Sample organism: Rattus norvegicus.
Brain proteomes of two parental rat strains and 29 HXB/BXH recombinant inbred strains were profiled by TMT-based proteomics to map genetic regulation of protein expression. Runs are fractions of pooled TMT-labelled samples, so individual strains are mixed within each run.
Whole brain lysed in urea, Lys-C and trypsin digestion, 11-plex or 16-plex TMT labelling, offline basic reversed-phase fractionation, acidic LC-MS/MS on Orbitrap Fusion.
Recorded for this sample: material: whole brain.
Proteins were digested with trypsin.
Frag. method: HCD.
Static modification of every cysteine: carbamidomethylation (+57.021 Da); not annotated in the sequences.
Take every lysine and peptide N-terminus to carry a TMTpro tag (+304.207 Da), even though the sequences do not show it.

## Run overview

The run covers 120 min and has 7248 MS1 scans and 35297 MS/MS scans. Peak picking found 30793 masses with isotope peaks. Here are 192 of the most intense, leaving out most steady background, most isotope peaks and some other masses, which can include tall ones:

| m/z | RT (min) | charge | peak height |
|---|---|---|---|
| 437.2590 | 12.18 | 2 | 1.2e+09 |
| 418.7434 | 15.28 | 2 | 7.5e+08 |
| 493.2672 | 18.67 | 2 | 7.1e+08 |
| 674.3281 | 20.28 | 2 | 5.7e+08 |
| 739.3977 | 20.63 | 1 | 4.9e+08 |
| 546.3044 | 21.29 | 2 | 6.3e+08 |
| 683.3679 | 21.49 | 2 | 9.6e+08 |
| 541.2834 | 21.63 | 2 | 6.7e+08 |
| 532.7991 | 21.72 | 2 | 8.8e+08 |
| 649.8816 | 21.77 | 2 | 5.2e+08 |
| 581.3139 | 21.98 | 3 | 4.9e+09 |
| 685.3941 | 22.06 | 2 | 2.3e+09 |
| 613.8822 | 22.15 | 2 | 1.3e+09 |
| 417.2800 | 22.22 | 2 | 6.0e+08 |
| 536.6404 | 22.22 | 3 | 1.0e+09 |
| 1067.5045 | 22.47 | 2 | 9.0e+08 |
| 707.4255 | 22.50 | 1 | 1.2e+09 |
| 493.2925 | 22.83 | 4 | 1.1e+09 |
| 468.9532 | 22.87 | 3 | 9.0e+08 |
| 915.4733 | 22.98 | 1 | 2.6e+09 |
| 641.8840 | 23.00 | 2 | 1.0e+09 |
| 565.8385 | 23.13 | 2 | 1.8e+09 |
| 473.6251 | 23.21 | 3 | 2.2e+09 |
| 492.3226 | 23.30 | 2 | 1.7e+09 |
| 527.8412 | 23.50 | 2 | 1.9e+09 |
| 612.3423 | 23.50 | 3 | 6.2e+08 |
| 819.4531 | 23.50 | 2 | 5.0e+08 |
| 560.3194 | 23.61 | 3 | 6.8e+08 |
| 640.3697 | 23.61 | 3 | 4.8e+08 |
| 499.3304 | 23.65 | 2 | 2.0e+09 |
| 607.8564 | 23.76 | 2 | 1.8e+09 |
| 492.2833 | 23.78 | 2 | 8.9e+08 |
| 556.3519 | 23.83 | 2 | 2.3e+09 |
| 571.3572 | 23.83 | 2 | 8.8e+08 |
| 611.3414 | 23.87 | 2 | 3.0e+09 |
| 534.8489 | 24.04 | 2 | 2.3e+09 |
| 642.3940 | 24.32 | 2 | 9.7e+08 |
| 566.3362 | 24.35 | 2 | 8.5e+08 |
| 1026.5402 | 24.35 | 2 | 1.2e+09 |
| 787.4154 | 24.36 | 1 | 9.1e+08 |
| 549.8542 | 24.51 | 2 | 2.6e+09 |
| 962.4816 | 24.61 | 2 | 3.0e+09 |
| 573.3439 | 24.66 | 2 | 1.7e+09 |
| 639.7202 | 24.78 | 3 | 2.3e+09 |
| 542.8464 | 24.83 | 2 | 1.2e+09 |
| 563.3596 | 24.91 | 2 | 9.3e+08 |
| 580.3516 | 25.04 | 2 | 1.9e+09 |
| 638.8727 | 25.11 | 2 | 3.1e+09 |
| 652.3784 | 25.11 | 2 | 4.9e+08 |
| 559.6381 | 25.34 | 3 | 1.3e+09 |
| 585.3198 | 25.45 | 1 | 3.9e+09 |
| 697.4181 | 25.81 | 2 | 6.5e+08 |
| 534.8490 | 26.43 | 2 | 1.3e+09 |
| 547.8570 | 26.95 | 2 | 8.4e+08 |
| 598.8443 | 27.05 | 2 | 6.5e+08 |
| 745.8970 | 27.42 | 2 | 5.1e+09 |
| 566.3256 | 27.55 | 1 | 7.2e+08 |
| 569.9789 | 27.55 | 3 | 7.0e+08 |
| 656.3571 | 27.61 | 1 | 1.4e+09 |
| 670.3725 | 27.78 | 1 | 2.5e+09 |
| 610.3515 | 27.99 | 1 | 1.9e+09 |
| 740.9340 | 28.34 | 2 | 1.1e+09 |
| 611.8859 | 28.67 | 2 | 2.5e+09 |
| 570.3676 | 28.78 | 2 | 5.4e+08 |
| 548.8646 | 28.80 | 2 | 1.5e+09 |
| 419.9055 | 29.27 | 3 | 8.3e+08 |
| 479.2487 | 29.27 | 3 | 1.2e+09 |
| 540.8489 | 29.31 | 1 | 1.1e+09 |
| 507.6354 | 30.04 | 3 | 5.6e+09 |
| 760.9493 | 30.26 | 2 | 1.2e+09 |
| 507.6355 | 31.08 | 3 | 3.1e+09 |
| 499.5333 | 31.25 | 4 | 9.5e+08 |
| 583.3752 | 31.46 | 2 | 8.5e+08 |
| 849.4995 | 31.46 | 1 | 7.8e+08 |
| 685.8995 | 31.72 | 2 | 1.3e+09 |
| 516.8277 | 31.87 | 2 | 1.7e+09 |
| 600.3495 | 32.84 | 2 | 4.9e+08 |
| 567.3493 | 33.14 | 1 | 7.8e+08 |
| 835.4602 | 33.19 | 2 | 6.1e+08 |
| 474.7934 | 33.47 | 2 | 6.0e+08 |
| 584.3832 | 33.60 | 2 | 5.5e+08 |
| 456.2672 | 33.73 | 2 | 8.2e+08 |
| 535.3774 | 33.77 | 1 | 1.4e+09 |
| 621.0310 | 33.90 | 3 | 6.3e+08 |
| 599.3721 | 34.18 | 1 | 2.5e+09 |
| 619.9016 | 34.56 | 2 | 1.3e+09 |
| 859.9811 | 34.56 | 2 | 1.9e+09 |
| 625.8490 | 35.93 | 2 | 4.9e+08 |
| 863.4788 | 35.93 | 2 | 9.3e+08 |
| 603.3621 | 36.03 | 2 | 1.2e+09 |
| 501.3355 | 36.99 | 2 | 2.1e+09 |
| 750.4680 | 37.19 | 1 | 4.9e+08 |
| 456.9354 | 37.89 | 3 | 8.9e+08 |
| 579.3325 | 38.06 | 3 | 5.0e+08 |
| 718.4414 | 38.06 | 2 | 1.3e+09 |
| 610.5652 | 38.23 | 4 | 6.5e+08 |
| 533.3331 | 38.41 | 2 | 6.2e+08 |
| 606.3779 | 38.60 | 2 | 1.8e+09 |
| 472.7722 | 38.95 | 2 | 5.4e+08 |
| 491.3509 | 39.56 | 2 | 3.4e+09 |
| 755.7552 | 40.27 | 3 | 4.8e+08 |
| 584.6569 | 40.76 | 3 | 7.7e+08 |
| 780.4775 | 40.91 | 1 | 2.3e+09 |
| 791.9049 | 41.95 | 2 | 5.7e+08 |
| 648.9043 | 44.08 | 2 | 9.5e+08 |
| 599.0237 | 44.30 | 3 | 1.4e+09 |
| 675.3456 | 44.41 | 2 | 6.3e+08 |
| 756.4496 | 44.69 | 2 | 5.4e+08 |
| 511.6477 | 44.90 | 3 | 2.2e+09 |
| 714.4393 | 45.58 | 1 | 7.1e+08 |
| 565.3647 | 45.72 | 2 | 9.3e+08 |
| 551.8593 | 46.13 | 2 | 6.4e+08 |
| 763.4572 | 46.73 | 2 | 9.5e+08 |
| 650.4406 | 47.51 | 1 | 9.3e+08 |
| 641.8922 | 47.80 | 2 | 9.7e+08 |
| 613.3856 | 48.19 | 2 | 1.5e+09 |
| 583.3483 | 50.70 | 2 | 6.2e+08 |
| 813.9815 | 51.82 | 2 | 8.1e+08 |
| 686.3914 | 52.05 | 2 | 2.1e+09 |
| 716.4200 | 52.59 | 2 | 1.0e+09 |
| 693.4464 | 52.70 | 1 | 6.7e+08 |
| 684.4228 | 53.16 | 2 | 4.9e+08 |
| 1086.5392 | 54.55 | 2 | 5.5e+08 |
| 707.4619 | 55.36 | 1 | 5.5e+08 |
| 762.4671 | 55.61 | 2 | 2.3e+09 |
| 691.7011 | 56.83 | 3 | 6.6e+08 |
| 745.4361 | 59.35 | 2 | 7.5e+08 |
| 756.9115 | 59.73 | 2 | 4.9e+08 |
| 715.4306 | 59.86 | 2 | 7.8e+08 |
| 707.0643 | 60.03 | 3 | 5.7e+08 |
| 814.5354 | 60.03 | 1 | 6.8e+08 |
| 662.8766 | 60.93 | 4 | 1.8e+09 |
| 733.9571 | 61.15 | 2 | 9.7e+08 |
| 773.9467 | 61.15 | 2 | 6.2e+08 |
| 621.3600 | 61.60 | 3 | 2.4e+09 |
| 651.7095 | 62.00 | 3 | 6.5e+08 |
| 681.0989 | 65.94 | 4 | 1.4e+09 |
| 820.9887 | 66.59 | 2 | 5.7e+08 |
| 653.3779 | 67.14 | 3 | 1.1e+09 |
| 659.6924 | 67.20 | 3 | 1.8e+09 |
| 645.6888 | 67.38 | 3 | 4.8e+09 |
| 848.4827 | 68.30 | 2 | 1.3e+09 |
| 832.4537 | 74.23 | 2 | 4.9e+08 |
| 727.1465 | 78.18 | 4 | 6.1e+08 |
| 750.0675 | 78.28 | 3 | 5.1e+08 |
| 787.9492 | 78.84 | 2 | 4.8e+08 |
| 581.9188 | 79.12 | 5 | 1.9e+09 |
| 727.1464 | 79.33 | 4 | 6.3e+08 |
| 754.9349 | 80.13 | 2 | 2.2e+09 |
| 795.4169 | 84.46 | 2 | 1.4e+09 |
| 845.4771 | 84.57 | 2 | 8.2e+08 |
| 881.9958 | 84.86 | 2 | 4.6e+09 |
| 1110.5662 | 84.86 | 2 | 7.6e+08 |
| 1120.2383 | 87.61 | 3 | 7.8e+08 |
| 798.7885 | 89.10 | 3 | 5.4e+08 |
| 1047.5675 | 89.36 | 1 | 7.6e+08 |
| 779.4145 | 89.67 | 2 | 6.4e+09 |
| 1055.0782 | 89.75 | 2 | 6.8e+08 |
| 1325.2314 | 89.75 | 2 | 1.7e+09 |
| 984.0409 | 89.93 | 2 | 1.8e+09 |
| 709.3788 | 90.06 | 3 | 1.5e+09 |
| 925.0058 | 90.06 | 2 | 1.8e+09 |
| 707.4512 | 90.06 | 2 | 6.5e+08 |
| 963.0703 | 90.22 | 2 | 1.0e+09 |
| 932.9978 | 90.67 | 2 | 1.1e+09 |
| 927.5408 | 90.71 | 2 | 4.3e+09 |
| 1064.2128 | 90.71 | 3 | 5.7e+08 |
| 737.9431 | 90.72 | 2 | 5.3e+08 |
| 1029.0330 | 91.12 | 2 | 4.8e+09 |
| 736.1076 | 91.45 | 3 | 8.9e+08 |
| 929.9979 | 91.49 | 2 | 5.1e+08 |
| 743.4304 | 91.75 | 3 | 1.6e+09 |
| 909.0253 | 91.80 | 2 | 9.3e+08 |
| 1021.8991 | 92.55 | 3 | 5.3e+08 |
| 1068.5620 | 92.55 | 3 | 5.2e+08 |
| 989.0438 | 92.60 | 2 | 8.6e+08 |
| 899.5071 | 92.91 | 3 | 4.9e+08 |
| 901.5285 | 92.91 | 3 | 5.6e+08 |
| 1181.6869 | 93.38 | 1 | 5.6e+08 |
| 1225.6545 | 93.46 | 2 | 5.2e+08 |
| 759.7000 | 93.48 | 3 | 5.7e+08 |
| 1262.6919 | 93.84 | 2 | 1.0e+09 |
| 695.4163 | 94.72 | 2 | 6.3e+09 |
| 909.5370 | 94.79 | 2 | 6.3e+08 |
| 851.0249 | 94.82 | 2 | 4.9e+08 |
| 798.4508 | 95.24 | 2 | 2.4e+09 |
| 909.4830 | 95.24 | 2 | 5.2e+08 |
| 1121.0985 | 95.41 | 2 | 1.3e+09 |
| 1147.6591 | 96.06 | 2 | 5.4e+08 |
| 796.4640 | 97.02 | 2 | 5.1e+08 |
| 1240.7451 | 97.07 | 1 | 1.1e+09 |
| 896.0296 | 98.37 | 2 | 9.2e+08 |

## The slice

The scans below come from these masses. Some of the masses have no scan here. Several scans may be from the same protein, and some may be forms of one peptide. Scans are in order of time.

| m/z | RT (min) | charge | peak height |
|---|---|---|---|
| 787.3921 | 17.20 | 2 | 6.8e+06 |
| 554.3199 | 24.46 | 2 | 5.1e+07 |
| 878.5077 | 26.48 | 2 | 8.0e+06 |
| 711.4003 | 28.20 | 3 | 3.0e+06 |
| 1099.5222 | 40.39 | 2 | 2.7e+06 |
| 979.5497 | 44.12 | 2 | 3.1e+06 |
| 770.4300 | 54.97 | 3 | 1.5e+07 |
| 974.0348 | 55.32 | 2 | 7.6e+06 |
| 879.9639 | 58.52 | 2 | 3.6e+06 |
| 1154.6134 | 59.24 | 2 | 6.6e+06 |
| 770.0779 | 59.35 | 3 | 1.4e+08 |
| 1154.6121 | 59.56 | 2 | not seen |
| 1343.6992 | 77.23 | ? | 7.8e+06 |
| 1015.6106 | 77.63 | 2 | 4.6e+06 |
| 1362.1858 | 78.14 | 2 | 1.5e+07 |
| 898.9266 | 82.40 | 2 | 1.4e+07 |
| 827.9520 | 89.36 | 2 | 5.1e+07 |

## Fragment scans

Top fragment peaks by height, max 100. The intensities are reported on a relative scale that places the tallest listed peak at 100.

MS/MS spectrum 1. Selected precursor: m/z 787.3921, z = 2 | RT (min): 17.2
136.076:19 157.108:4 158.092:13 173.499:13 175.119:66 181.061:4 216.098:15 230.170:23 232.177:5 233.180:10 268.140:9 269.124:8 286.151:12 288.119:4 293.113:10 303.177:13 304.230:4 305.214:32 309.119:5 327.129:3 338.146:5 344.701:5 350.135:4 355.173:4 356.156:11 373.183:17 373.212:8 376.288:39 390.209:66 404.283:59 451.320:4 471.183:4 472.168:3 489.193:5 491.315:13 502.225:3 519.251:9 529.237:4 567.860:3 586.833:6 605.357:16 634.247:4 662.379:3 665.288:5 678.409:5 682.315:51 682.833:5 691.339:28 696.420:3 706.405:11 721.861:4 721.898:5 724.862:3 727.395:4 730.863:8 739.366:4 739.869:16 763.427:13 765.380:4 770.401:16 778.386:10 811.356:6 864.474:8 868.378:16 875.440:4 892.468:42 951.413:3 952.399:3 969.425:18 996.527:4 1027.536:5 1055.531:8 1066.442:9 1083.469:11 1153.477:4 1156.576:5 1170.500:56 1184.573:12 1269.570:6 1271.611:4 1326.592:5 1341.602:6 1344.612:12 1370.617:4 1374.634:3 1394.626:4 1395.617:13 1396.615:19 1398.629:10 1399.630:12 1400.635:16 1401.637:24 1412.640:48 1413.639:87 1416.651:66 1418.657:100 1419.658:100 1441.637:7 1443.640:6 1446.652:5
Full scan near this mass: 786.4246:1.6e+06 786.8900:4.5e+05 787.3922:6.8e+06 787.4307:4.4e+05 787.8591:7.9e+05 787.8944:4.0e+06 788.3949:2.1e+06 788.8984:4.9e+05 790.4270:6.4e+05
Peak annotations: {"175.119": "y1", "303.177": "y2", "390.209": "y3", "519.251": "y4", "682.315": "y5", "811.356": "y6", "868.378": "y7", "969.425": "y8", "1083.469": "y9", "1170.500": "y10", "404.283": "b1", "491.315": "b2", "605.357": "b3", "706.405": "b4", "763.427": "b5", "892.468": "b6", "1055.531": "b7", "1184.573": "b8", "1271.611": "b9", "157.108": "y1-H2O", "158.092": "y1-NH3", "286.151": "y2-NH3", "373.183": "y3-NH3", "502.225": "y4-NH3", "665.288": "y5-NH3", "951.413": "y8-H2O", "952.399": "y8-NH3", "1066.442": "y9-NH3", "1153.477": "y10-NH3", "875.440": "b6-NH3", "376.288": "a1", "678.409": "a4", "864.474": "a6", "1027.536": "a7", "1156.576": "a8", "778.386": "precursor-H2O^2+", "216.098": "int(NT)", "288.119": "int(TGE)", "293.113": "int(EY)", "350.135": "int(GEY)", "136.076": "imm(Y)", "305.214": "cleaved tag"}
Candidates:
1. VSNTGEYESQR (very high)
From: RCG23920, isoform CRA_b (Pnkd, A6JVT5)

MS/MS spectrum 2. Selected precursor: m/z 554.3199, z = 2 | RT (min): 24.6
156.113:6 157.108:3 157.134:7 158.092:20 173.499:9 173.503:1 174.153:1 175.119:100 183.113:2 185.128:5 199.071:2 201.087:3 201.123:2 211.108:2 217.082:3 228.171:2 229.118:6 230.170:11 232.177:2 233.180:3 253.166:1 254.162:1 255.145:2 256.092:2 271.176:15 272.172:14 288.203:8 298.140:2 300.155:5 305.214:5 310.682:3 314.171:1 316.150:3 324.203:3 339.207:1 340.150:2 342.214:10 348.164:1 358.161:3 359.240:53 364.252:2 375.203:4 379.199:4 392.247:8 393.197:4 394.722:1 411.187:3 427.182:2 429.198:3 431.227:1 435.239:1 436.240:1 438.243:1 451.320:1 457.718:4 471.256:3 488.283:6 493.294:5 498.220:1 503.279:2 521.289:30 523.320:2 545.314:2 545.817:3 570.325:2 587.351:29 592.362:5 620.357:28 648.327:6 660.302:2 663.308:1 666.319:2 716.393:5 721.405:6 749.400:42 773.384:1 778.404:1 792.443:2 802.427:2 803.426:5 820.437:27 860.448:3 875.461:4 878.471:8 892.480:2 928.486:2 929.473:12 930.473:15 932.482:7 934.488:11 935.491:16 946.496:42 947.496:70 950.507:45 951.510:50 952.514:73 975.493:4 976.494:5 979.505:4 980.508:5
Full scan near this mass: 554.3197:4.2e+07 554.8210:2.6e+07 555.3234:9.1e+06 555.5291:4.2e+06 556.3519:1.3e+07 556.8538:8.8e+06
Peak annotations: {"175.119": "y1", "288.203": "y2", "359.240": "y3", "488.283": "y4", "587.351": "y5", "716.393": "y6", "392.247": "b1", "521.289": "b2", "620.357": "b3", "749.400": "b4", "820.437": "b5", "157.108": "y1-H2O", "158.092": "y1-NH3", "271.176": "y2-NH3", "342.214": "y3-NH3", "471.256": "y4-NH3", "570.325": "y5-NH3", "503.279": "b2-H2O", "802.427": "b5-H2O", "364.252": "a1", "493.294": "a2", "592.362": "a3", "721.405": "a4", "792.443": "a5", "545.314": "precursor-H2O^2+", "157.134": "int(AL-CO)", "185.128": "int(AL)", "201.087": "int(EA)", "201.123": "int(EV-CO)", "211.108": "int(EV-H2O)", "229.118": "int(EV)", "300.155": "int(VEA)", "314.171": "int(EAL)", "340.150": "int(EVE-H2O)", "358.161": "int(EVE)", "429.198": "int(EVEA)", "305.214": "cleaved tag", "545.817": "precursor-H2O^2+ isotope"}
Candidates:
1. SEVEALR (very high)
From: RAB GTPase activating protein 1 (Rabgap1, D3ZX42)

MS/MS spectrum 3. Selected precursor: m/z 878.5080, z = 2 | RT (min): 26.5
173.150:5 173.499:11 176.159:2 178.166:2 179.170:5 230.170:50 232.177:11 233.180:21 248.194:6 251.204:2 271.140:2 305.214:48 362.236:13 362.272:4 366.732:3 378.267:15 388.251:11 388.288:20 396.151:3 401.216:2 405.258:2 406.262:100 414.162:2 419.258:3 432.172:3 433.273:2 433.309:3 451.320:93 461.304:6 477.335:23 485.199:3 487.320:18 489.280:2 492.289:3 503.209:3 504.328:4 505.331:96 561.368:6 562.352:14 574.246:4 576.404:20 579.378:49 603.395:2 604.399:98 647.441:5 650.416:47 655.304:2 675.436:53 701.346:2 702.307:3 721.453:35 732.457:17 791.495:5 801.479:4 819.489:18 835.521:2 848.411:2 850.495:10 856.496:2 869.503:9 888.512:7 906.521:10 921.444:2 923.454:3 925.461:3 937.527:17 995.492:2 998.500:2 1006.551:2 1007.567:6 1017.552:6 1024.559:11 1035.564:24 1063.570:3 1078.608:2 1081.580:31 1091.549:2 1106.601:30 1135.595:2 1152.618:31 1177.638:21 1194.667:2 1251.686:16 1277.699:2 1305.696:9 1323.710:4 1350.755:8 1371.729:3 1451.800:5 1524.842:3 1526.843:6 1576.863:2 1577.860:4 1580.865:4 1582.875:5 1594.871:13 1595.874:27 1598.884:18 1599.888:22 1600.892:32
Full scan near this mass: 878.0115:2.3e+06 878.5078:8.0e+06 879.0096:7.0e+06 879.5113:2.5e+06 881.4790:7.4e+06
Peak annotations: {"451.320": "y1", "579.378": "y2", "650.416": "y3", "721.453": "y4", "850.495": "y5", "937.527": "y6", "1024.559": "y7", "1081.580": "y8", "1152.618": "y9", "1251.686": "y10", "1350.755": "y11", "406.262": "b1", "505.331": "b2", "604.399": "b3", "675.436": "b4", "732.457": "b5", "819.489": "b6", "906.521": "b7", "1035.564": "b8", "1106.601": "b9", "1177.638": "b10", "1305.696": "b11", "433.309": "y1-H2O", "561.368": "y2-H2O", "562.352": "y2-NH3", "1006.551": "y7-H2O", "1063.570": "y8-H2O", "1135.595": "y9-NH3", "487.320": "b2-H2O", "801.479": "b6-H2O", "888.512": "b7-H2O", "1017.552": "b8-H2O", "378.267": "a1", "477.335": "a2", "576.404": "a3", "647.441": "a4", "791.495": "a6", "1007.567": "a8", "1078.608": "a9", "1277.699": "a11", "869.503": "precursor-H2O^2+", "271.140": "int(AAQ)", "305.214": "cleaved tag"}
Candidates:
1. TVVAGSSEAAQK (very high)
From: Putative hydrolase DDAH2 (Ddah2, Q6MG60)

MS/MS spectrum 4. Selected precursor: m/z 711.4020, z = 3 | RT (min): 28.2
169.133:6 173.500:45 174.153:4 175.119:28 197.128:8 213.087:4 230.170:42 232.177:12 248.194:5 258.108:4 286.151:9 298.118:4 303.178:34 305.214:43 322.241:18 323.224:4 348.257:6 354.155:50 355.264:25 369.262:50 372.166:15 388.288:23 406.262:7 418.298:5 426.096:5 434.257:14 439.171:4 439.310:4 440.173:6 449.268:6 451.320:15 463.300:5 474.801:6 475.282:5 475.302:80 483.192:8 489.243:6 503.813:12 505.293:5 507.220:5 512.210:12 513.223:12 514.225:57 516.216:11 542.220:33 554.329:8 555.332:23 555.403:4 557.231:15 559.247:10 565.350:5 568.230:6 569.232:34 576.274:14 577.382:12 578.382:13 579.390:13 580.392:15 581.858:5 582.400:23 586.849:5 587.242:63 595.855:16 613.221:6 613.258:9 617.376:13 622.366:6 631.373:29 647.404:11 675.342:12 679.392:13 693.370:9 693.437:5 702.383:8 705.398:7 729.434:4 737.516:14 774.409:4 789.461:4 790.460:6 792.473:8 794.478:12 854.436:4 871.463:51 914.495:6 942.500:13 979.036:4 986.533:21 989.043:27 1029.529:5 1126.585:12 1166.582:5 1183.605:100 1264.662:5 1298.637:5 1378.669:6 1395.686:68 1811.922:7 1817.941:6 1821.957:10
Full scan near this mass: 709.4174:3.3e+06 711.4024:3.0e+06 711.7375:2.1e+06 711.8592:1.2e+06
Peak annotations: {"175.119": "y1", "303.178": "y2", "489.243": "y4", "576.274": "y5", "675.342": "y6", "774.409": "y7", "871.463": "y8", "942.500": "y9", "1029.529": "y10", "1126.585": "y11", "1183.605": "y12", "1298.637": "y13", "1395.686": "y14", "737.516": "b1", "369.262": "b1^2+", "475.302": "b3^2+", "503.813": "b4^2+", "595.855": "b6^2+", "631.373": "b7^2+", "729.434": "b9^2+", "286.151": "y2-NH3", "559.247": "y5-NH3", "854.436": "y8-NH3", "1166.582": "y12-NH3", "1378.669": "y14-NH3", "586.849": "b6-H2O^2+", "622.366": "b7-H2O^2+", "705.398": "precursor-H2O^3+", "305.214": "cleaved tag"}
Candidates:
1. KPDGPSAPVVSGEQR (very high)
From: RNA polymerase III subunit E (Polr3e, D3ZP45)

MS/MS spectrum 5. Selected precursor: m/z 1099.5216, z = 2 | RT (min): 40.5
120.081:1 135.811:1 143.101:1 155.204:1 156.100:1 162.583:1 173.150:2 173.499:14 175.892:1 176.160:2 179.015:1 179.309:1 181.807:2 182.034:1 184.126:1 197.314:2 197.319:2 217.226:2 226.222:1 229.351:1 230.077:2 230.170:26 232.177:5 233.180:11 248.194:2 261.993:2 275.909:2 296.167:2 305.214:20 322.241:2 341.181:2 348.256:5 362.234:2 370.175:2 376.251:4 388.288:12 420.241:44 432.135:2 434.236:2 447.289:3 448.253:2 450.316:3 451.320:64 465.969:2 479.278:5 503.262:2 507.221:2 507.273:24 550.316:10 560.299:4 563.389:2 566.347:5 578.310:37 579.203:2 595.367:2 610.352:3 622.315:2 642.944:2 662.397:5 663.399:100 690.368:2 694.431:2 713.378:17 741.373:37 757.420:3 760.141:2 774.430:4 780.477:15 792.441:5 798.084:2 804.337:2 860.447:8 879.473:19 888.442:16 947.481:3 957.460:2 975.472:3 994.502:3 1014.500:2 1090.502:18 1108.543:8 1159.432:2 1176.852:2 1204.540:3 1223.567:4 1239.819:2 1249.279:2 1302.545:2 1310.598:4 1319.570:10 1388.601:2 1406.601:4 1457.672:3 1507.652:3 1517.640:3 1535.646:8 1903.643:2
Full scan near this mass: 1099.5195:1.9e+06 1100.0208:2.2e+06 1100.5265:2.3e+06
Peak annotations: {"451.320": "y1", "566.347": "y2", "663.399": "y3", "792.441": "y4", "879.473": "y5", "994.502": "y6", "1108.543": "y7", "1223.567": "y8", "1310.598": "y9", "1457.672": "y10", "420.241": "b1", "507.273": "b2", "578.310": "b3", "741.373": "b4", "888.442": "b5", "975.472": "b6", "1090.502": "b7", "1204.540": "b8", "1319.570": "b9", "1406.601": "b10", "1535.646": "b11", "774.430": "y4-H2O", "560.299": "b3-H2O", "957.460": "b6-H2O", "1302.545": "b9-NH3", "1388.601": "b10-H2O", "1517.640": "b11-H2O", "479.278": "a2", "550.316": "a3", "713.378": "a4", "860.447": "a5", "947.481": "a6", "1507.652": "a11", "230.077": "int(DN)", "432.135": "int(SDND)", "120.081": "imm(F)", "305.214": "cleaved tag"}
Candidates:
1. DSAYFSDNDSEPDK (very high)
From: Serine/threonine-protein kinase LMTK2 (Lmtk2, D3ZBH5)

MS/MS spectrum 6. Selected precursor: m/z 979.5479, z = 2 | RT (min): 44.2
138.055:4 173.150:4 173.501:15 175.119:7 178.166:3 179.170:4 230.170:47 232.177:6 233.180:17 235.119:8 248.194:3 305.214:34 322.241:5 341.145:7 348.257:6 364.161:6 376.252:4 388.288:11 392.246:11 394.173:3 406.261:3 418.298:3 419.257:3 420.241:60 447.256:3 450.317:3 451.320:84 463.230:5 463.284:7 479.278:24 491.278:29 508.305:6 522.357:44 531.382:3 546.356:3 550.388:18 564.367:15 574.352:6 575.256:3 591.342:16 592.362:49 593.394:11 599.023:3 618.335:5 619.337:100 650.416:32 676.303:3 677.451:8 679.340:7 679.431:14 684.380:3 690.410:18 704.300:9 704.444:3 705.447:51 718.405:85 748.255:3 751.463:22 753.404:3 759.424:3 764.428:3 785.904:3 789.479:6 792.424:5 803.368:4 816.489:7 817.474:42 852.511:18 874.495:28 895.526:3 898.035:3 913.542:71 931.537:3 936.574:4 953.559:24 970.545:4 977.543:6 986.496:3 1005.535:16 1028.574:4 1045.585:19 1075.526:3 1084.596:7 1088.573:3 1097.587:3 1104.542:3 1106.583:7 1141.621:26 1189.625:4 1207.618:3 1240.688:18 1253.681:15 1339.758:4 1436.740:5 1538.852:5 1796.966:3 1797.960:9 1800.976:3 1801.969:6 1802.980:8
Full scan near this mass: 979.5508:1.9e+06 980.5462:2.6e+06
Peak annotations: {"451.320": "y1", "522.357": "y2", "593.394": "y3", "650.416": "y4", "751.463": "y5", "852.511": "y6", "953.559": "y7", "1084.596": "y8", "1141.621": "y9", "1240.688": "y10", "1339.758": "y11", "1538.852": "y13", "420.241": "b1", "491.278": "b2", "619.337": "b3", "718.405": "b4", "817.474": "b5", "874.495": "b6", "1005.535": "b7", "1106.583": "b8", "1436.740": "b12", "1088.573": "b8-H2O", "1189.625": "b9-H2O", "392.246": "a1", "463.284": "a2", "591.342": "a3", "690.410": "a4", "789.479": "a5", "977.543": "a7", "970.545": "precursor-H2O^2+", "305.214": "cleaved tag"}
Candidates:
1. DAQVVGMTTTGAAK (very high)
From: NFX1-type zinc finger-containing protein 1 (Znfx1, Q7TP99)

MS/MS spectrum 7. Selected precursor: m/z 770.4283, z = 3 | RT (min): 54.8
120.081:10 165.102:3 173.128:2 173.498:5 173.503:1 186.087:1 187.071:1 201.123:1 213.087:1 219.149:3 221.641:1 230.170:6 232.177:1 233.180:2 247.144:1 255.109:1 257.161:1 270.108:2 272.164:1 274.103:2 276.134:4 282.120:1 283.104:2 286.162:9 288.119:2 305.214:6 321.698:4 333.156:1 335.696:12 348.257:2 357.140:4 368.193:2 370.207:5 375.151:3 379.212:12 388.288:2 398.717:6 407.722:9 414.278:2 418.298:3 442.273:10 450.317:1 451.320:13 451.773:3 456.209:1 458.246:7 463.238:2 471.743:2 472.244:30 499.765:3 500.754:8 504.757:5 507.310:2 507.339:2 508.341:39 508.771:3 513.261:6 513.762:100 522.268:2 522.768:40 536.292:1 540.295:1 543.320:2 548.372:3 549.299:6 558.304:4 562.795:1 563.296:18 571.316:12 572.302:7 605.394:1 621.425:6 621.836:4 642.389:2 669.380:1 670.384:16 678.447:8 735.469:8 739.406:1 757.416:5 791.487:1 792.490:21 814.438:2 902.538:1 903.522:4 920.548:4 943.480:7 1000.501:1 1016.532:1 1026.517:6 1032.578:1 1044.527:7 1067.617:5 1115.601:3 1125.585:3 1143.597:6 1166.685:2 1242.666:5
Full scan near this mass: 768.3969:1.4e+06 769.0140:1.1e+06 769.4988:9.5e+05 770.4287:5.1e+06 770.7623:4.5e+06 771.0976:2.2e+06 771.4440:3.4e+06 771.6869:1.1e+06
Peak annotations: {"451.320": "y1", "508.341": "y2", "621.425": "y3", "678.447": "y4", "735.469": "y5", "792.490": "y6", "920.548": "y7", "1067.617": "y8", "1166.685": "y9", "442.273": "b1", "221.641": "b1^2+", "571.316": "b2", "286.162": "b2^2+", "670.384": "b3", "335.696": "b3^2+", "757.416": "b4", "379.212": "b4^2+", "814.438": "b5", "407.722": "b5^2+", "943.480": "b6", "472.244": "b6^2+", "1044.527": "b7", "522.768": "b7^2+", "1143.597": "b8", "572.302": "b8^2+", "1242.666": "b9", "621.836": "b9^2+", "903.522": "y7-NH3", "739.406": "b4-H2O", "370.207": "b4-H2O^2+", "398.717": "b5-H2O^2+", "463.238": "b6-H2O^2+", "1026.517": "b7-H2O", "513.762": "b7-H2O^2+", "1125.585": "b8-H2O", "563.296": "b8-H2O^2+", "414.278": "a1", "543.320": "a2", "642.389": "a3", "1016.532": "a7", "1115.601": "a8", "173.128": "int(TV-CO)", "186.087": "int(QG)", "187.071": "int(GE)", "201.123": "int(TV)", "219.149": "int(VF-CO)", "247.144": "int(VF)", "270.108": "int(GET-H2O)", "274.103": "int(SGE)", "276.134": "int(FQ)", "288.119": "int(GET)", "333.156": "int(FQG)", "375.151": "int(SGET)", "120.081": "imm(F)", "305.214": "cleaved tag"}
Candidates:
1. HEVSGETVVFQGGGLGK (very high)
From: Ecm29 proteasome adaptor and scaffold (Ecpas, A0A8I6A123)

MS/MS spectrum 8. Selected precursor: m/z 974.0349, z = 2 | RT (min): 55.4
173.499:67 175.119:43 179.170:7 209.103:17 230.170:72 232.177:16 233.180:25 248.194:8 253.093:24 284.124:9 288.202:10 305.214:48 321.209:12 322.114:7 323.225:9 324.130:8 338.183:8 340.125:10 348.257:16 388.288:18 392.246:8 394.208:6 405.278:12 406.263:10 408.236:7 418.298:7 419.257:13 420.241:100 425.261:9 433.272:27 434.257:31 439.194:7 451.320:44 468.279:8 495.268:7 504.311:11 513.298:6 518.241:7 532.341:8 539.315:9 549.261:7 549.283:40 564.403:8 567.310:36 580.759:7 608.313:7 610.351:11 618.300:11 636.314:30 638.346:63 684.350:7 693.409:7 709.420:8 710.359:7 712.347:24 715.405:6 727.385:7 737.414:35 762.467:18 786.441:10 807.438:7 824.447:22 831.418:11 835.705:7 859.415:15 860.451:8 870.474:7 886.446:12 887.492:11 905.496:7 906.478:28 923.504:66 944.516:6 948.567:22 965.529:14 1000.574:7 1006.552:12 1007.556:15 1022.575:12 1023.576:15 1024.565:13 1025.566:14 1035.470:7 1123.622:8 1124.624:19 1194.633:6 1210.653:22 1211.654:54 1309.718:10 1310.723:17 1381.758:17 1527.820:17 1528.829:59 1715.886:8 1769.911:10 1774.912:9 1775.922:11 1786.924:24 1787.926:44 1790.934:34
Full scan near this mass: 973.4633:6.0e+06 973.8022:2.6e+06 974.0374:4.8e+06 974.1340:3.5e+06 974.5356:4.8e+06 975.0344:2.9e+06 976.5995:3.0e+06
Peak annotations: {"175.119": "y1", "288.202": "y2", "425.261": "y3", "727.385": "y7", "923.504": "y9", "1022.575": "y10", "1123.622": "y11", "1210.653": "y12", "1309.718": "y13", "1527.820": "y15", "420.241": "b1", "567.310": "b2", "638.346": "b3", "737.414": "b4", "824.447": "b5", "1024.565": "b7", "408.236": "y3-NH3", "495.268": "y4-NH3", "710.359": "y7-NH3", "905.496": "y9-H2O", "906.478": "y9-NH3", "1006.552": "b7-H2O", "392.246": "a1", "539.315": "a2", "610.351": "a3", "709.420": "a4", "965.529": "precursor-NH3^2+", "338.183": "int(SHL)", "305.214": "cleaved tag", "1007.556": "b7-H2O isotope", "1023.576": "y10 isotope", "1025.566": "b7 isotope"}
Candidates:
1. DFAVSTVPVSGASHLR (very high)
From: Putative hydrolase DDAH2 (Ddah2, Q6MG60)

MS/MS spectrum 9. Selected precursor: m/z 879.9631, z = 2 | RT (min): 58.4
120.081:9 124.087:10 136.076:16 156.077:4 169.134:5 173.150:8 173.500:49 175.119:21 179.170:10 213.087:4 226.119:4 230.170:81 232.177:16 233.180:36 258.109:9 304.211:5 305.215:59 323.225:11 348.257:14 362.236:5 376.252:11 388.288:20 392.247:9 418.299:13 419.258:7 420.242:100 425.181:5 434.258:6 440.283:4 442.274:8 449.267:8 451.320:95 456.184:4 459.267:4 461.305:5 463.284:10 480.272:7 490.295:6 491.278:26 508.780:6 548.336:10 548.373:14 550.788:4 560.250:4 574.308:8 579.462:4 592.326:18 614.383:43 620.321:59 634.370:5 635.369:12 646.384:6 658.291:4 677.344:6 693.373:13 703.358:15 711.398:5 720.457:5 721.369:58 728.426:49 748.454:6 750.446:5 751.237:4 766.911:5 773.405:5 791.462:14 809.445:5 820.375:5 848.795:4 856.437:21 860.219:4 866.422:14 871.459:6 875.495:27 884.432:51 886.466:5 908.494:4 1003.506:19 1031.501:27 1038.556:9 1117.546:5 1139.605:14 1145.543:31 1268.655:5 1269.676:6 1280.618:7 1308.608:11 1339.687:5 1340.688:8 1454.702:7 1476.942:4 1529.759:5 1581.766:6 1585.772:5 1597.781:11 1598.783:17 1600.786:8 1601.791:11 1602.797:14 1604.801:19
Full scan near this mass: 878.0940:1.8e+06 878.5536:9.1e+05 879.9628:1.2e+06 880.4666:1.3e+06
Peak annotations: {"451.320": "y1", "614.383": "y2", "728.426": "y3", "875.495": "y4", "1038.556": "y5", "1139.605": "y6", "1268.655": "y7", "1339.687": "y8", "420.242": "b1", "491.278": "b2", "620.321": "b3", "721.369": "b4", "884.432": "b5", "1031.501": "b6", "1145.543": "b7", "1308.608": "b8", "711.398": "y3-NH3", "703.358": "b4-H2O", "866.422": "b5-H2O", "392.247": "a1", "463.284": "a2", "592.326": "a3", "693.373": "a4", "856.437": "a5", "1003.506": "a6", "1117.546": "a7", "1280.618": "a8", "425.181": "int(YFN)", "120.081": "imm(F)", "136.076": "imm(Y)", "305.215": "cleaved tag", "1340.688": "y8 isotope"}
Candidates:
1. DAETYFNYK (very high)
From: Voltage-dependent calcium channel gamma-5 subunit (Cacng5, Q8VHW8)

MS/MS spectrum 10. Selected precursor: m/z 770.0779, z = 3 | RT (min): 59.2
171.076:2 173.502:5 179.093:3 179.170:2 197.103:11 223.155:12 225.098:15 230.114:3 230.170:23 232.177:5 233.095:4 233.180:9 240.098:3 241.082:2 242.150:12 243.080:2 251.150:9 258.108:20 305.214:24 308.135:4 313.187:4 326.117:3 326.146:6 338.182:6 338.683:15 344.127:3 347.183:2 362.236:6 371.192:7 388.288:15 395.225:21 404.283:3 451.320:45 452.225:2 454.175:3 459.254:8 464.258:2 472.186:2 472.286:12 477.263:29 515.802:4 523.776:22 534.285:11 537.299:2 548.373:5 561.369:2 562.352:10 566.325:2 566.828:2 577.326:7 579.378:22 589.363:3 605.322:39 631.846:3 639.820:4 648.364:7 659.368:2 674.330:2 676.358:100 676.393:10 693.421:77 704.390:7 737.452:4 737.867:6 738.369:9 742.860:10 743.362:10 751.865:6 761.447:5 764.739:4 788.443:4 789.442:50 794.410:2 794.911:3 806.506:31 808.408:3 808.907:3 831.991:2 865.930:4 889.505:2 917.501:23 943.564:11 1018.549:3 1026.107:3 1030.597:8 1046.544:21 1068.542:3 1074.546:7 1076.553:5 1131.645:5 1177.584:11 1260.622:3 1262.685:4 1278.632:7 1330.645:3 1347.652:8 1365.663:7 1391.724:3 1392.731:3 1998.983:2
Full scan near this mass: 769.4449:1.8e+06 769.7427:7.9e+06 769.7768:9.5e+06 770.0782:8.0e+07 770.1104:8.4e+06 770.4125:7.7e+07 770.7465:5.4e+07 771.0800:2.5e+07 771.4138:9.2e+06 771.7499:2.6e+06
Peak annotations: {"451.320": "y1", "579.378": "y2", "693.421": "y3", "806.506": "y4", "943.564": "y5", "472.286": "y5^2+", "1030.597": "y6", "515.802": "y6^2+", "1131.645": "y7", "566.325": "y7^2+", "1262.685": "y8", "631.846": "y8^2+", "1391.724": "y9", "362.236": "b1", "477.263": "b2", "534.285": "b3", "605.322": "b4", "676.358": "b5", "789.442": "b6", "917.501": "b7", "1046.544": "b8", "1177.584": "b9", "1278.632": "b10", "1365.663": "b11", "751.865": "b12^2+", "808.408": "b13^2+", "561.369": "y2-H2O", "562.352": "y2-NH3", "676.393": "y3-NH3", "459.254": "b2-H2O", "1260.622": "b10-H2O", "1347.652": "b11-H2O", "742.860": "b12-H2O^2+", "577.326": "a4", "648.364": "a5", "761.447": "a6", "889.505": "a7", "1018.549": "a8", "197.103": "int(SH-CO)", "223.155": "int(HI-CO)", "225.098": "int(SH)", "230.114": "int(QE-CO)", "233.095": "int(MT)", "240.098": "int(QE-H2O)", "242.150": "int(LQ)", "251.150": "int(HI)", "258.108": "int(QE)", "308.135": "int(TSH-H2O)", "313.187": "int(ALQ)", "326.146": "int(TSH)", "338.182": "int(SHI)", "371.192": "int(LQE)", "452.225": "int(SHIN)", "305.214": "cleaved tag", "566.828": "y7^2+ isotope", "743.362": "b12-H2O^2+ isotope", "808.907": "b13^2+ isotope", "1392.731": "y9 isotope"}
Candidates:
1. GDGAALQEMTSHINQK (very high)
From: Pre-rRNA-processing protein TSR2 homolog (Tsr2, A0A8I5ZLR7)

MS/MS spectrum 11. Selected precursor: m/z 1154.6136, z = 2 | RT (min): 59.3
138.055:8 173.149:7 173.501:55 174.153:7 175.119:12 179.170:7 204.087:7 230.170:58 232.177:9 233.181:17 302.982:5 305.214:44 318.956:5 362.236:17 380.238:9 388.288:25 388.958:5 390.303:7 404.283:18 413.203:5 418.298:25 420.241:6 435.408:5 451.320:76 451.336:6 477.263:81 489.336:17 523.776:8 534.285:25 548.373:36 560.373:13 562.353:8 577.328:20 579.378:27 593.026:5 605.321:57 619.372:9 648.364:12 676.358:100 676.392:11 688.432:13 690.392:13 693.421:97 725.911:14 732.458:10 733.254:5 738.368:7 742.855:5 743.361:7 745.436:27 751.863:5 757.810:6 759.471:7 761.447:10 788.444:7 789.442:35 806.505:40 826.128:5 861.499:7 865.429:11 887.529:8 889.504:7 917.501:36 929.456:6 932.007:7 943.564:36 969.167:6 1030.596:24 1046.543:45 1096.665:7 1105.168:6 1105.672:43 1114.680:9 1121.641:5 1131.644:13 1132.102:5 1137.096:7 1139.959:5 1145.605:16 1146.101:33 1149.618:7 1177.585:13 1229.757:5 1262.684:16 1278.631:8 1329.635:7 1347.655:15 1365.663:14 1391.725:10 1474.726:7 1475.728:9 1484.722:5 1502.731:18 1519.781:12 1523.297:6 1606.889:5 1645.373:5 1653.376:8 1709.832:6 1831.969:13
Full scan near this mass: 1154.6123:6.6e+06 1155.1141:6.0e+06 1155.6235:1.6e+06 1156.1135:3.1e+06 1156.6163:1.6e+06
The same neutral mass as scan 10, in a different charge state and at about the same time. Shared peaks include that scan's y2, y3, y4, y5, y6, y7, y8 and y9.
Peak annotations: {"451.320": "y1", "579.378": "y2", "693.421": "y3", "806.505": "y4", "943.564": "y5", "1030.596": "y6", "1131.644": "y7", "1262.684": "y8", "1391.725": "y9", "1519.781": "y10", "1831.969": "y14", "362.236": "b1", "477.263": "b2", "534.285": "b3", "605.321": "b4", "676.358": "b5", "789.442": "b6", "917.501": "b7", "1046.543": "b8", "1177.585": "b9", "1278.631": "b10", "1365.663": "b11", "1502.731": "b12", "751.863": "b12^2+", "865.429": "b14^2+", "929.456": "b15^2+", "562.353": "y2-NH3", "676.392": "y3-NH3", "1347.655": "b11-H2O", "1484.722": "b12-H2O", "742.855": "b12-H2O^2+", "577.328": "a4", "648.364": "a5", "761.447": "a6", "889.504": "a7", "1474.726": "a12", "1145.605": "precursor-H2O^2+", "1146.101": "precursor-NH3^2+", "305.214": "cleaved tag", "743.361": "b12-H2O^2+ isotope", "1475.728": "a12 isotope"}
Candidates:
1. GDGAALQEMTSHINQK (very high)
From: Pre-rRNA-processing protein TSR2 homolog (Tsr2, A0A8I5ZLR7)

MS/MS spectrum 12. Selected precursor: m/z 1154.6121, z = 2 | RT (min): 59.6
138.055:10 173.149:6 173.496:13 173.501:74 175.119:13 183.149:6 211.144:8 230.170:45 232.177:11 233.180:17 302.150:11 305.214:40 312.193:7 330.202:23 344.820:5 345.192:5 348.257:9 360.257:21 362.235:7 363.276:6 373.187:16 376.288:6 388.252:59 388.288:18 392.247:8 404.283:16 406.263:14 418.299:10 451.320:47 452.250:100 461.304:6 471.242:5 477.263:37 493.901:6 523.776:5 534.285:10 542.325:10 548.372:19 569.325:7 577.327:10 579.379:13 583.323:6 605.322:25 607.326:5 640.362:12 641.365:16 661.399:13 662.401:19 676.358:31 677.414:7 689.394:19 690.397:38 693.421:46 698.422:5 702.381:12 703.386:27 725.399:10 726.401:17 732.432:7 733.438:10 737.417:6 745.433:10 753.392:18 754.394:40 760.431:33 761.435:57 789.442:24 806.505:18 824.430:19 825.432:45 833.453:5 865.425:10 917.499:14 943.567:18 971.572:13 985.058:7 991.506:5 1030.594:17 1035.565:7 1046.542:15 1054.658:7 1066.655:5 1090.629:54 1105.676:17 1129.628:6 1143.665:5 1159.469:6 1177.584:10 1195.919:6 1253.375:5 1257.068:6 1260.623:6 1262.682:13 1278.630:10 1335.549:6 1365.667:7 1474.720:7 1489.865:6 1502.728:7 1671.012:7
The same neutral mass as scan 10, at another charge and at about the same time. Recurring here: scan 10's b11, y1, y2, y3, y4, y5, y6 and y8.
Peak annotations: {"451.320": "y1", "579.379": "y2", "693.421": "y3", "806.505": "y4", "943.567": "y5", "1030.594": "y6", "1262.682": "y8", "362.235": "b1", "477.263": "b2", "534.285": "b3", "605.322": "b4", "676.358": "b5", "789.442": "b6", "917.499": "b7", "1046.542": "b8", "1177.584": "b9", "1278.630": "b10", "1365.667": "b11", "1502.728": "b12", "865.425": "b14^2+", "1260.623": "b10-H2O", "577.327": "a4", "1474.720": "a12", "305.214": "cleaved tag"}
Candidates:
1. GDGAALQEMTSHINQK (very high)
From: Pre-rRNA-processing protein TSR2 homolog (Tsr2, A0A8I5ZLR7)

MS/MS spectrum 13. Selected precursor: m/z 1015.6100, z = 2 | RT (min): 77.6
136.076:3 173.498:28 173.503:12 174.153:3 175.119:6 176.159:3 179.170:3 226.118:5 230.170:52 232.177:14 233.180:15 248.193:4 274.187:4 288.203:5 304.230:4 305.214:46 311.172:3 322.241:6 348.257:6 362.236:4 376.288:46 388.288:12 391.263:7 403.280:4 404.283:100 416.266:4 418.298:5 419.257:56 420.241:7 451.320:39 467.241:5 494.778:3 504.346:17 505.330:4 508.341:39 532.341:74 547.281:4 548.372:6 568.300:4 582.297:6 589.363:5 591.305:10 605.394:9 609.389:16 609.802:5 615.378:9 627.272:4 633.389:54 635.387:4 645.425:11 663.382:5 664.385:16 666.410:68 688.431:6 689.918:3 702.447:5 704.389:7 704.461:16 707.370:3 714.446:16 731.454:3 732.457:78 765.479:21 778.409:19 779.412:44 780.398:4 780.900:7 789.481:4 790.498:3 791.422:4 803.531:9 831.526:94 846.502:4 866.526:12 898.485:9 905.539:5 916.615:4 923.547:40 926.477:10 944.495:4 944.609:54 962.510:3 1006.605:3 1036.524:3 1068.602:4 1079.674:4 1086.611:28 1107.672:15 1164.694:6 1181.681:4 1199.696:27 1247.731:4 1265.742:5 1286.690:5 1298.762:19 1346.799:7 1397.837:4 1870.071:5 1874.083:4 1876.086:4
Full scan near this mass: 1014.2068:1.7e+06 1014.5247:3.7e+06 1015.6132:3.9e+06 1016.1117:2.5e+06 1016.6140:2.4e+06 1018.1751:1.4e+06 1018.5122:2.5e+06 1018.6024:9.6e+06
Peak annotations: {"451.320": "y1", "508.341": "y2", "609.389": "y3", "666.410": "y4", "765.479": "y5", "866.526": "y6", "923.547": "y7", "1086.611": "y8", "1199.696": "y9", "1298.762": "y10", "1397.837": "y11", "404.283": "b1", "532.341": "b2", "633.389": "b3", "732.457": "b4", "831.526": "b5", "944.609": "b6", "1107.672": "b7", "1164.694": "b8", "1265.742": "b9", "905.539": "y7-H2O", "1068.602": "y8-H2O", "1181.681": "y9-H2O", "615.378": "b3-H2O", "714.446": "b4-H2O", "1247.731": "b9-H2O", "1346.799": "b10-H2O", "376.288": "a1", "504.346": "a2", "605.394": "a3", "704.461": "a4", "803.531": "a5", "916.615": "a6", "1079.674": "a7", "1006.605": "precursor-H2O^2+", "136.076": "imm(Y)", "305.214": "cleaved tag"}
Candidates:
1. VQTVVLYGTVGTGK (very high)
From: NLR family member X1 (Nlrx1, Q5FVQ8)

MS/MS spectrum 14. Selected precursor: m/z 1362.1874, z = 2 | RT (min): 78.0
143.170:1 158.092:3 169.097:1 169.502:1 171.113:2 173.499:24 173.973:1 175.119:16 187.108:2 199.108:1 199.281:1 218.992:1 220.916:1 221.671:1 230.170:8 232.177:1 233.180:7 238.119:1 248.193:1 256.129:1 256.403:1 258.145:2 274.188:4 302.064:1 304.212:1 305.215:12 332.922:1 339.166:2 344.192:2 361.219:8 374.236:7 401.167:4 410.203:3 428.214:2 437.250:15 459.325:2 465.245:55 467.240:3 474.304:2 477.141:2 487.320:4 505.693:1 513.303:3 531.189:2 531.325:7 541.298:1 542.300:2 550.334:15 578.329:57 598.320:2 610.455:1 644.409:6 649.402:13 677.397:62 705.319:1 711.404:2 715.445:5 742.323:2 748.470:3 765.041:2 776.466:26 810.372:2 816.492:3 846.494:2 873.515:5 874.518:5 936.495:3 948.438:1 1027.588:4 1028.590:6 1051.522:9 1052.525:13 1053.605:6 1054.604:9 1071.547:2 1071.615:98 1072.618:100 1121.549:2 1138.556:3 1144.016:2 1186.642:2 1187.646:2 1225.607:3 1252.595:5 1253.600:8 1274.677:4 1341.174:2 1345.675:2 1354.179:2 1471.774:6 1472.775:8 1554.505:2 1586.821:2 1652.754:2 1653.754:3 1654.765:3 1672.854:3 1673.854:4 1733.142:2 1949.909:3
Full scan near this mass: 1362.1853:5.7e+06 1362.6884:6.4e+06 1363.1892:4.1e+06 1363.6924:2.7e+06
Peak annotations: {"175.119": "y1", "274.188": "y2", "361.219": "y3", "474.304": "y4", "531.325": "y5", "644.409": "y6", "715.445": "y7", "816.492": "y8", "873.515": "y9", "1071.615": "y11", "1186.642": "y12", "1471.774": "y15", "1672.854": "y17", "465.245": "b1", "578.329": "b2", "677.397": "b3", "776.466": "b4", "936.495": "b5", "1051.522": "b6", "1138.556": "b7", "1252.595": "b8", "1652.754": "b12", "158.092": "y1-NH3", "344.192": "y3-NH3", "1053.605": "y11-H2O", "1121.549": "y22-NH3^2+", "437.250": "a1", "550.334": "a2", "649.402": "a3", "748.470": "a4", "169.097": "int(SV-H2O)", "171.113": "int(LG)", "187.108": "int(SV)", "199.108": "int(PT)", "238.119": "int(PTG-H2O)", "256.129": "int(PTG)", "258.145": "int(GIS)", "401.167": "int(PTSD)", "428.214": "int(PTGTA)", "477.141": "int(CDSN)", "541.298": "int(PTGTAL)", "305.215": "cleaved tag", "1072.618": "y11 isotope", "1187.646": "y12 isotope", "1253.600": "b8 isotope", "1472.775": "y15 isotope", "1653.754": "b12 isotope", "1654.765": "b12 2nd isotope", "1673.854": "y17 isotope"}
Candidates:
1. CLVVCDSNPTSDPTGTALGISVR (very high)
From: Cerebellin-1 (Cbln1, P63182)

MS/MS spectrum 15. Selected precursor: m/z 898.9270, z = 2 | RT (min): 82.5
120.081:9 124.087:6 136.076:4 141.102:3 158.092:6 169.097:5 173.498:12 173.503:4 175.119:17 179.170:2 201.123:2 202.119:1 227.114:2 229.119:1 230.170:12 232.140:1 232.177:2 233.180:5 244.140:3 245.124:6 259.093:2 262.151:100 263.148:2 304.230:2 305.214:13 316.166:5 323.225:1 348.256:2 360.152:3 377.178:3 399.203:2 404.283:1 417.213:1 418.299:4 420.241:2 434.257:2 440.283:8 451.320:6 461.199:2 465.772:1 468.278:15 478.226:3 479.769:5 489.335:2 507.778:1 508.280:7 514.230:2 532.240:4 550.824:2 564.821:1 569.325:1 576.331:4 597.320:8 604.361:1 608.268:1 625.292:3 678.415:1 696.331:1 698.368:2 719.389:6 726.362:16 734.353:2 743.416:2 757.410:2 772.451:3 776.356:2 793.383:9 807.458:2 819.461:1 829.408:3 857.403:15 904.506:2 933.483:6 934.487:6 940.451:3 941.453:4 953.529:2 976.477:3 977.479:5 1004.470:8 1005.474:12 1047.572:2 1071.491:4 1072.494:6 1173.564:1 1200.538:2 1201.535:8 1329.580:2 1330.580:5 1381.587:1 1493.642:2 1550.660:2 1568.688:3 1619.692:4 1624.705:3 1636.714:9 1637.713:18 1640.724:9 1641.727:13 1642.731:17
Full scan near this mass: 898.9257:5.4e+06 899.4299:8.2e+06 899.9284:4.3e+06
Peak annotations: {"175.119": "y1", "262.151": "y2", "377.178": "y3", "478.226": "y4", "625.292": "y5", "696.331": "y6", "793.383": "y7", "940.451": "y8", "1071.491": "y9", "1200.538": "y10", "1329.580": "y11", "468.278": "b1", "597.320": "b2", "726.362": "b3", "857.403": "b4", "1004.470": "b5", "158.092": "y1-NH3", "244.140": "y2-H2O", "245.124": "y2-NH3", "360.152": "y3-NH3", "461.199": "y4-NH3", "608.268": "y5-NH3", "776.356": "y7-NH3", "440.283": "a1", "569.325": "a2", "698.368": "a3", "829.408": "a4", "976.477": "a5", "141.102": "int(PA-CO)", "169.097": "int(PA)", "259.093": "int(EE)", "316.166": "int(FPA)", "417.213": "int(PAFT)", "532.240": "int(PAFTD)", "120.081": "imm(F)", "136.076": "imm(Y)", "305.214": "cleaved tag"}
Candidates:
1. YEEMFPAFTDSR (very high)
From: Beta-soluble NSF attachment protein (Napb, P85969)

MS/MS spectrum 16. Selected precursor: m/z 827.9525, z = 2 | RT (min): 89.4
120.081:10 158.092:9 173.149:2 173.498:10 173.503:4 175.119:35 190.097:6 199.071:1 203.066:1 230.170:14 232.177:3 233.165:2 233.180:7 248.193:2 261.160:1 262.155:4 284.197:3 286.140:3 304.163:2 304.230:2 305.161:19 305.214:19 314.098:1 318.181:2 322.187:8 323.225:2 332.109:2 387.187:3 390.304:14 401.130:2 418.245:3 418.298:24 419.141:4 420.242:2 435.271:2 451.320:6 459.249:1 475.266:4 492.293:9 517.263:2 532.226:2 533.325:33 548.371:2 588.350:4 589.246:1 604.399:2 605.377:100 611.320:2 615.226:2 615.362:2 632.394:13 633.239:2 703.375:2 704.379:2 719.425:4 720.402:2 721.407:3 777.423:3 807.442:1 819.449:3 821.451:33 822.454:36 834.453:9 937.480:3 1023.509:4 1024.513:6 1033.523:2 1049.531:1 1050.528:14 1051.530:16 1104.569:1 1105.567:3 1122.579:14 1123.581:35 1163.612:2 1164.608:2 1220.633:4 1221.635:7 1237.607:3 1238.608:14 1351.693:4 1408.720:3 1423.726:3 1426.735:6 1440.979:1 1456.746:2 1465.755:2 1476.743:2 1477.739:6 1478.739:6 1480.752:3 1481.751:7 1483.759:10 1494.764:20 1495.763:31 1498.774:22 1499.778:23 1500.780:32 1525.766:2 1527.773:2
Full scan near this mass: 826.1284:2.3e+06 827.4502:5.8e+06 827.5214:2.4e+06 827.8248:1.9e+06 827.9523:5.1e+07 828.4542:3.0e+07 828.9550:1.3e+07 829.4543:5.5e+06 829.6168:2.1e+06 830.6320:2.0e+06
Peak annotations: {"175.119": "y1", "322.187": "y2", "435.271": "y3", "492.293": "y4", "605.377": "y5", "720.402": "y6", "821.451": "y7", "1023.509": "y9", "1122.579": "y10", "1237.607": "y11", "418.298": "b1", "533.325": "b2", "632.394": "b3", "719.425": "b4", "834.453": "b5", "1050.528": "b7", "1163.612": "b8", "1220.633": "b9", "158.092": "y1-NH3", "305.161": "y2-NH3", "418.245": "y3-NH3", "475.266": "y4-NH3", "588.350": "y5-NH3", "703.375": "y6-NH3", "1104.569": "y10-H2O", "390.304": "a1", "604.399": "a3", "203.066": "int(SD)", "233.165": "int(IF-CO)", "261.160": "int(IF)", "284.197": "int(LGI)", "286.140": "int(DLG)", "314.098": "int(DTD-H2O)", "318.181": "int(GIF)", "332.109": "int(DTD)", "387.187": "int(TDLG)", "419.141": "int(SDTD)", "120.081": "imm(F)", "305.214": "cleaved tag", "1051.530": "b7 isotope", "1164.608": "b8 isotope"}
Candidates:
1. IDVSDTDLGIFR (very high)
From: SID1 transmembrane family member 1 (Sidt1, Q6Q3F5)

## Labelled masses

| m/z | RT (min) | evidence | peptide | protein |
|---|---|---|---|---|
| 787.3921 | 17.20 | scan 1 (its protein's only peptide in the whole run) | VSNTGEYESQR | Pnkd (rests on one peptide) |
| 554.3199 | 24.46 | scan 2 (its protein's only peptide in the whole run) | SEVEALR | Rabgap1 (rests on one peptide) |
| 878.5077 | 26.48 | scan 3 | TVVAGSSEAAQK | Ddah2 |
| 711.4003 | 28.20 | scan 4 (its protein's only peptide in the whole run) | KPDGPSAPVVSGEQR | Polr3e (rests on one peptide) |
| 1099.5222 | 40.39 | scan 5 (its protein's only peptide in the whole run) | DSAYFSDNDSEPDK | Lmtk2 (rests on one peptide) |
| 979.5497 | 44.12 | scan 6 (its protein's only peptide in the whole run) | DAQVVGMTTTGAAK | Znfx1 (rests on one peptide) |
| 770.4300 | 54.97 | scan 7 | HEVSGETVVFQGGGLGK | Ecpas |
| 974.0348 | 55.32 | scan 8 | DFAVSTVPVSGASHLR | Ddah2 |
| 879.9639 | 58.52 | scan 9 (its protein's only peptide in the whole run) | DAETYFNYK | Cacng5 (rests on one peptide) |
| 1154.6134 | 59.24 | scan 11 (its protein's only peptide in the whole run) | GDGAALQEMTSHINQK | Tsr2 (rests on one peptide) |
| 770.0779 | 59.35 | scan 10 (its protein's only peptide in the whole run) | GDGAALQEMTSHINQK | Tsr2 (rests on one peptide) |
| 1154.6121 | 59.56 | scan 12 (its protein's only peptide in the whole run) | GDGAALQEMTSHINQK | Tsr2 (rests on one peptide) |
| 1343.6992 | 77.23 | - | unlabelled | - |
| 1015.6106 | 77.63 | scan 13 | VQTVVLYGTVGTGK | Nlrx1 |
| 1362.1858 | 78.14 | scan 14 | CLVVCDSNPTSDPTGTALGISVR | Cbln1 |
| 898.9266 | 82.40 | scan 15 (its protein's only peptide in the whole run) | YEEMFPAFTDSR | Napb (rests on one peptide) |
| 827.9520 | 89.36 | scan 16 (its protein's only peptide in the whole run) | IDVSDTDLGIFR | Sidt1 (rests on one peptide) |

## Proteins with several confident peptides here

- Scans 3 and 8: 2 peptides of Putative hydrolase DDAH2 (Ddah2, Q6MG60). These scans cover residues 158-173 and 183-194 of its 285 residues.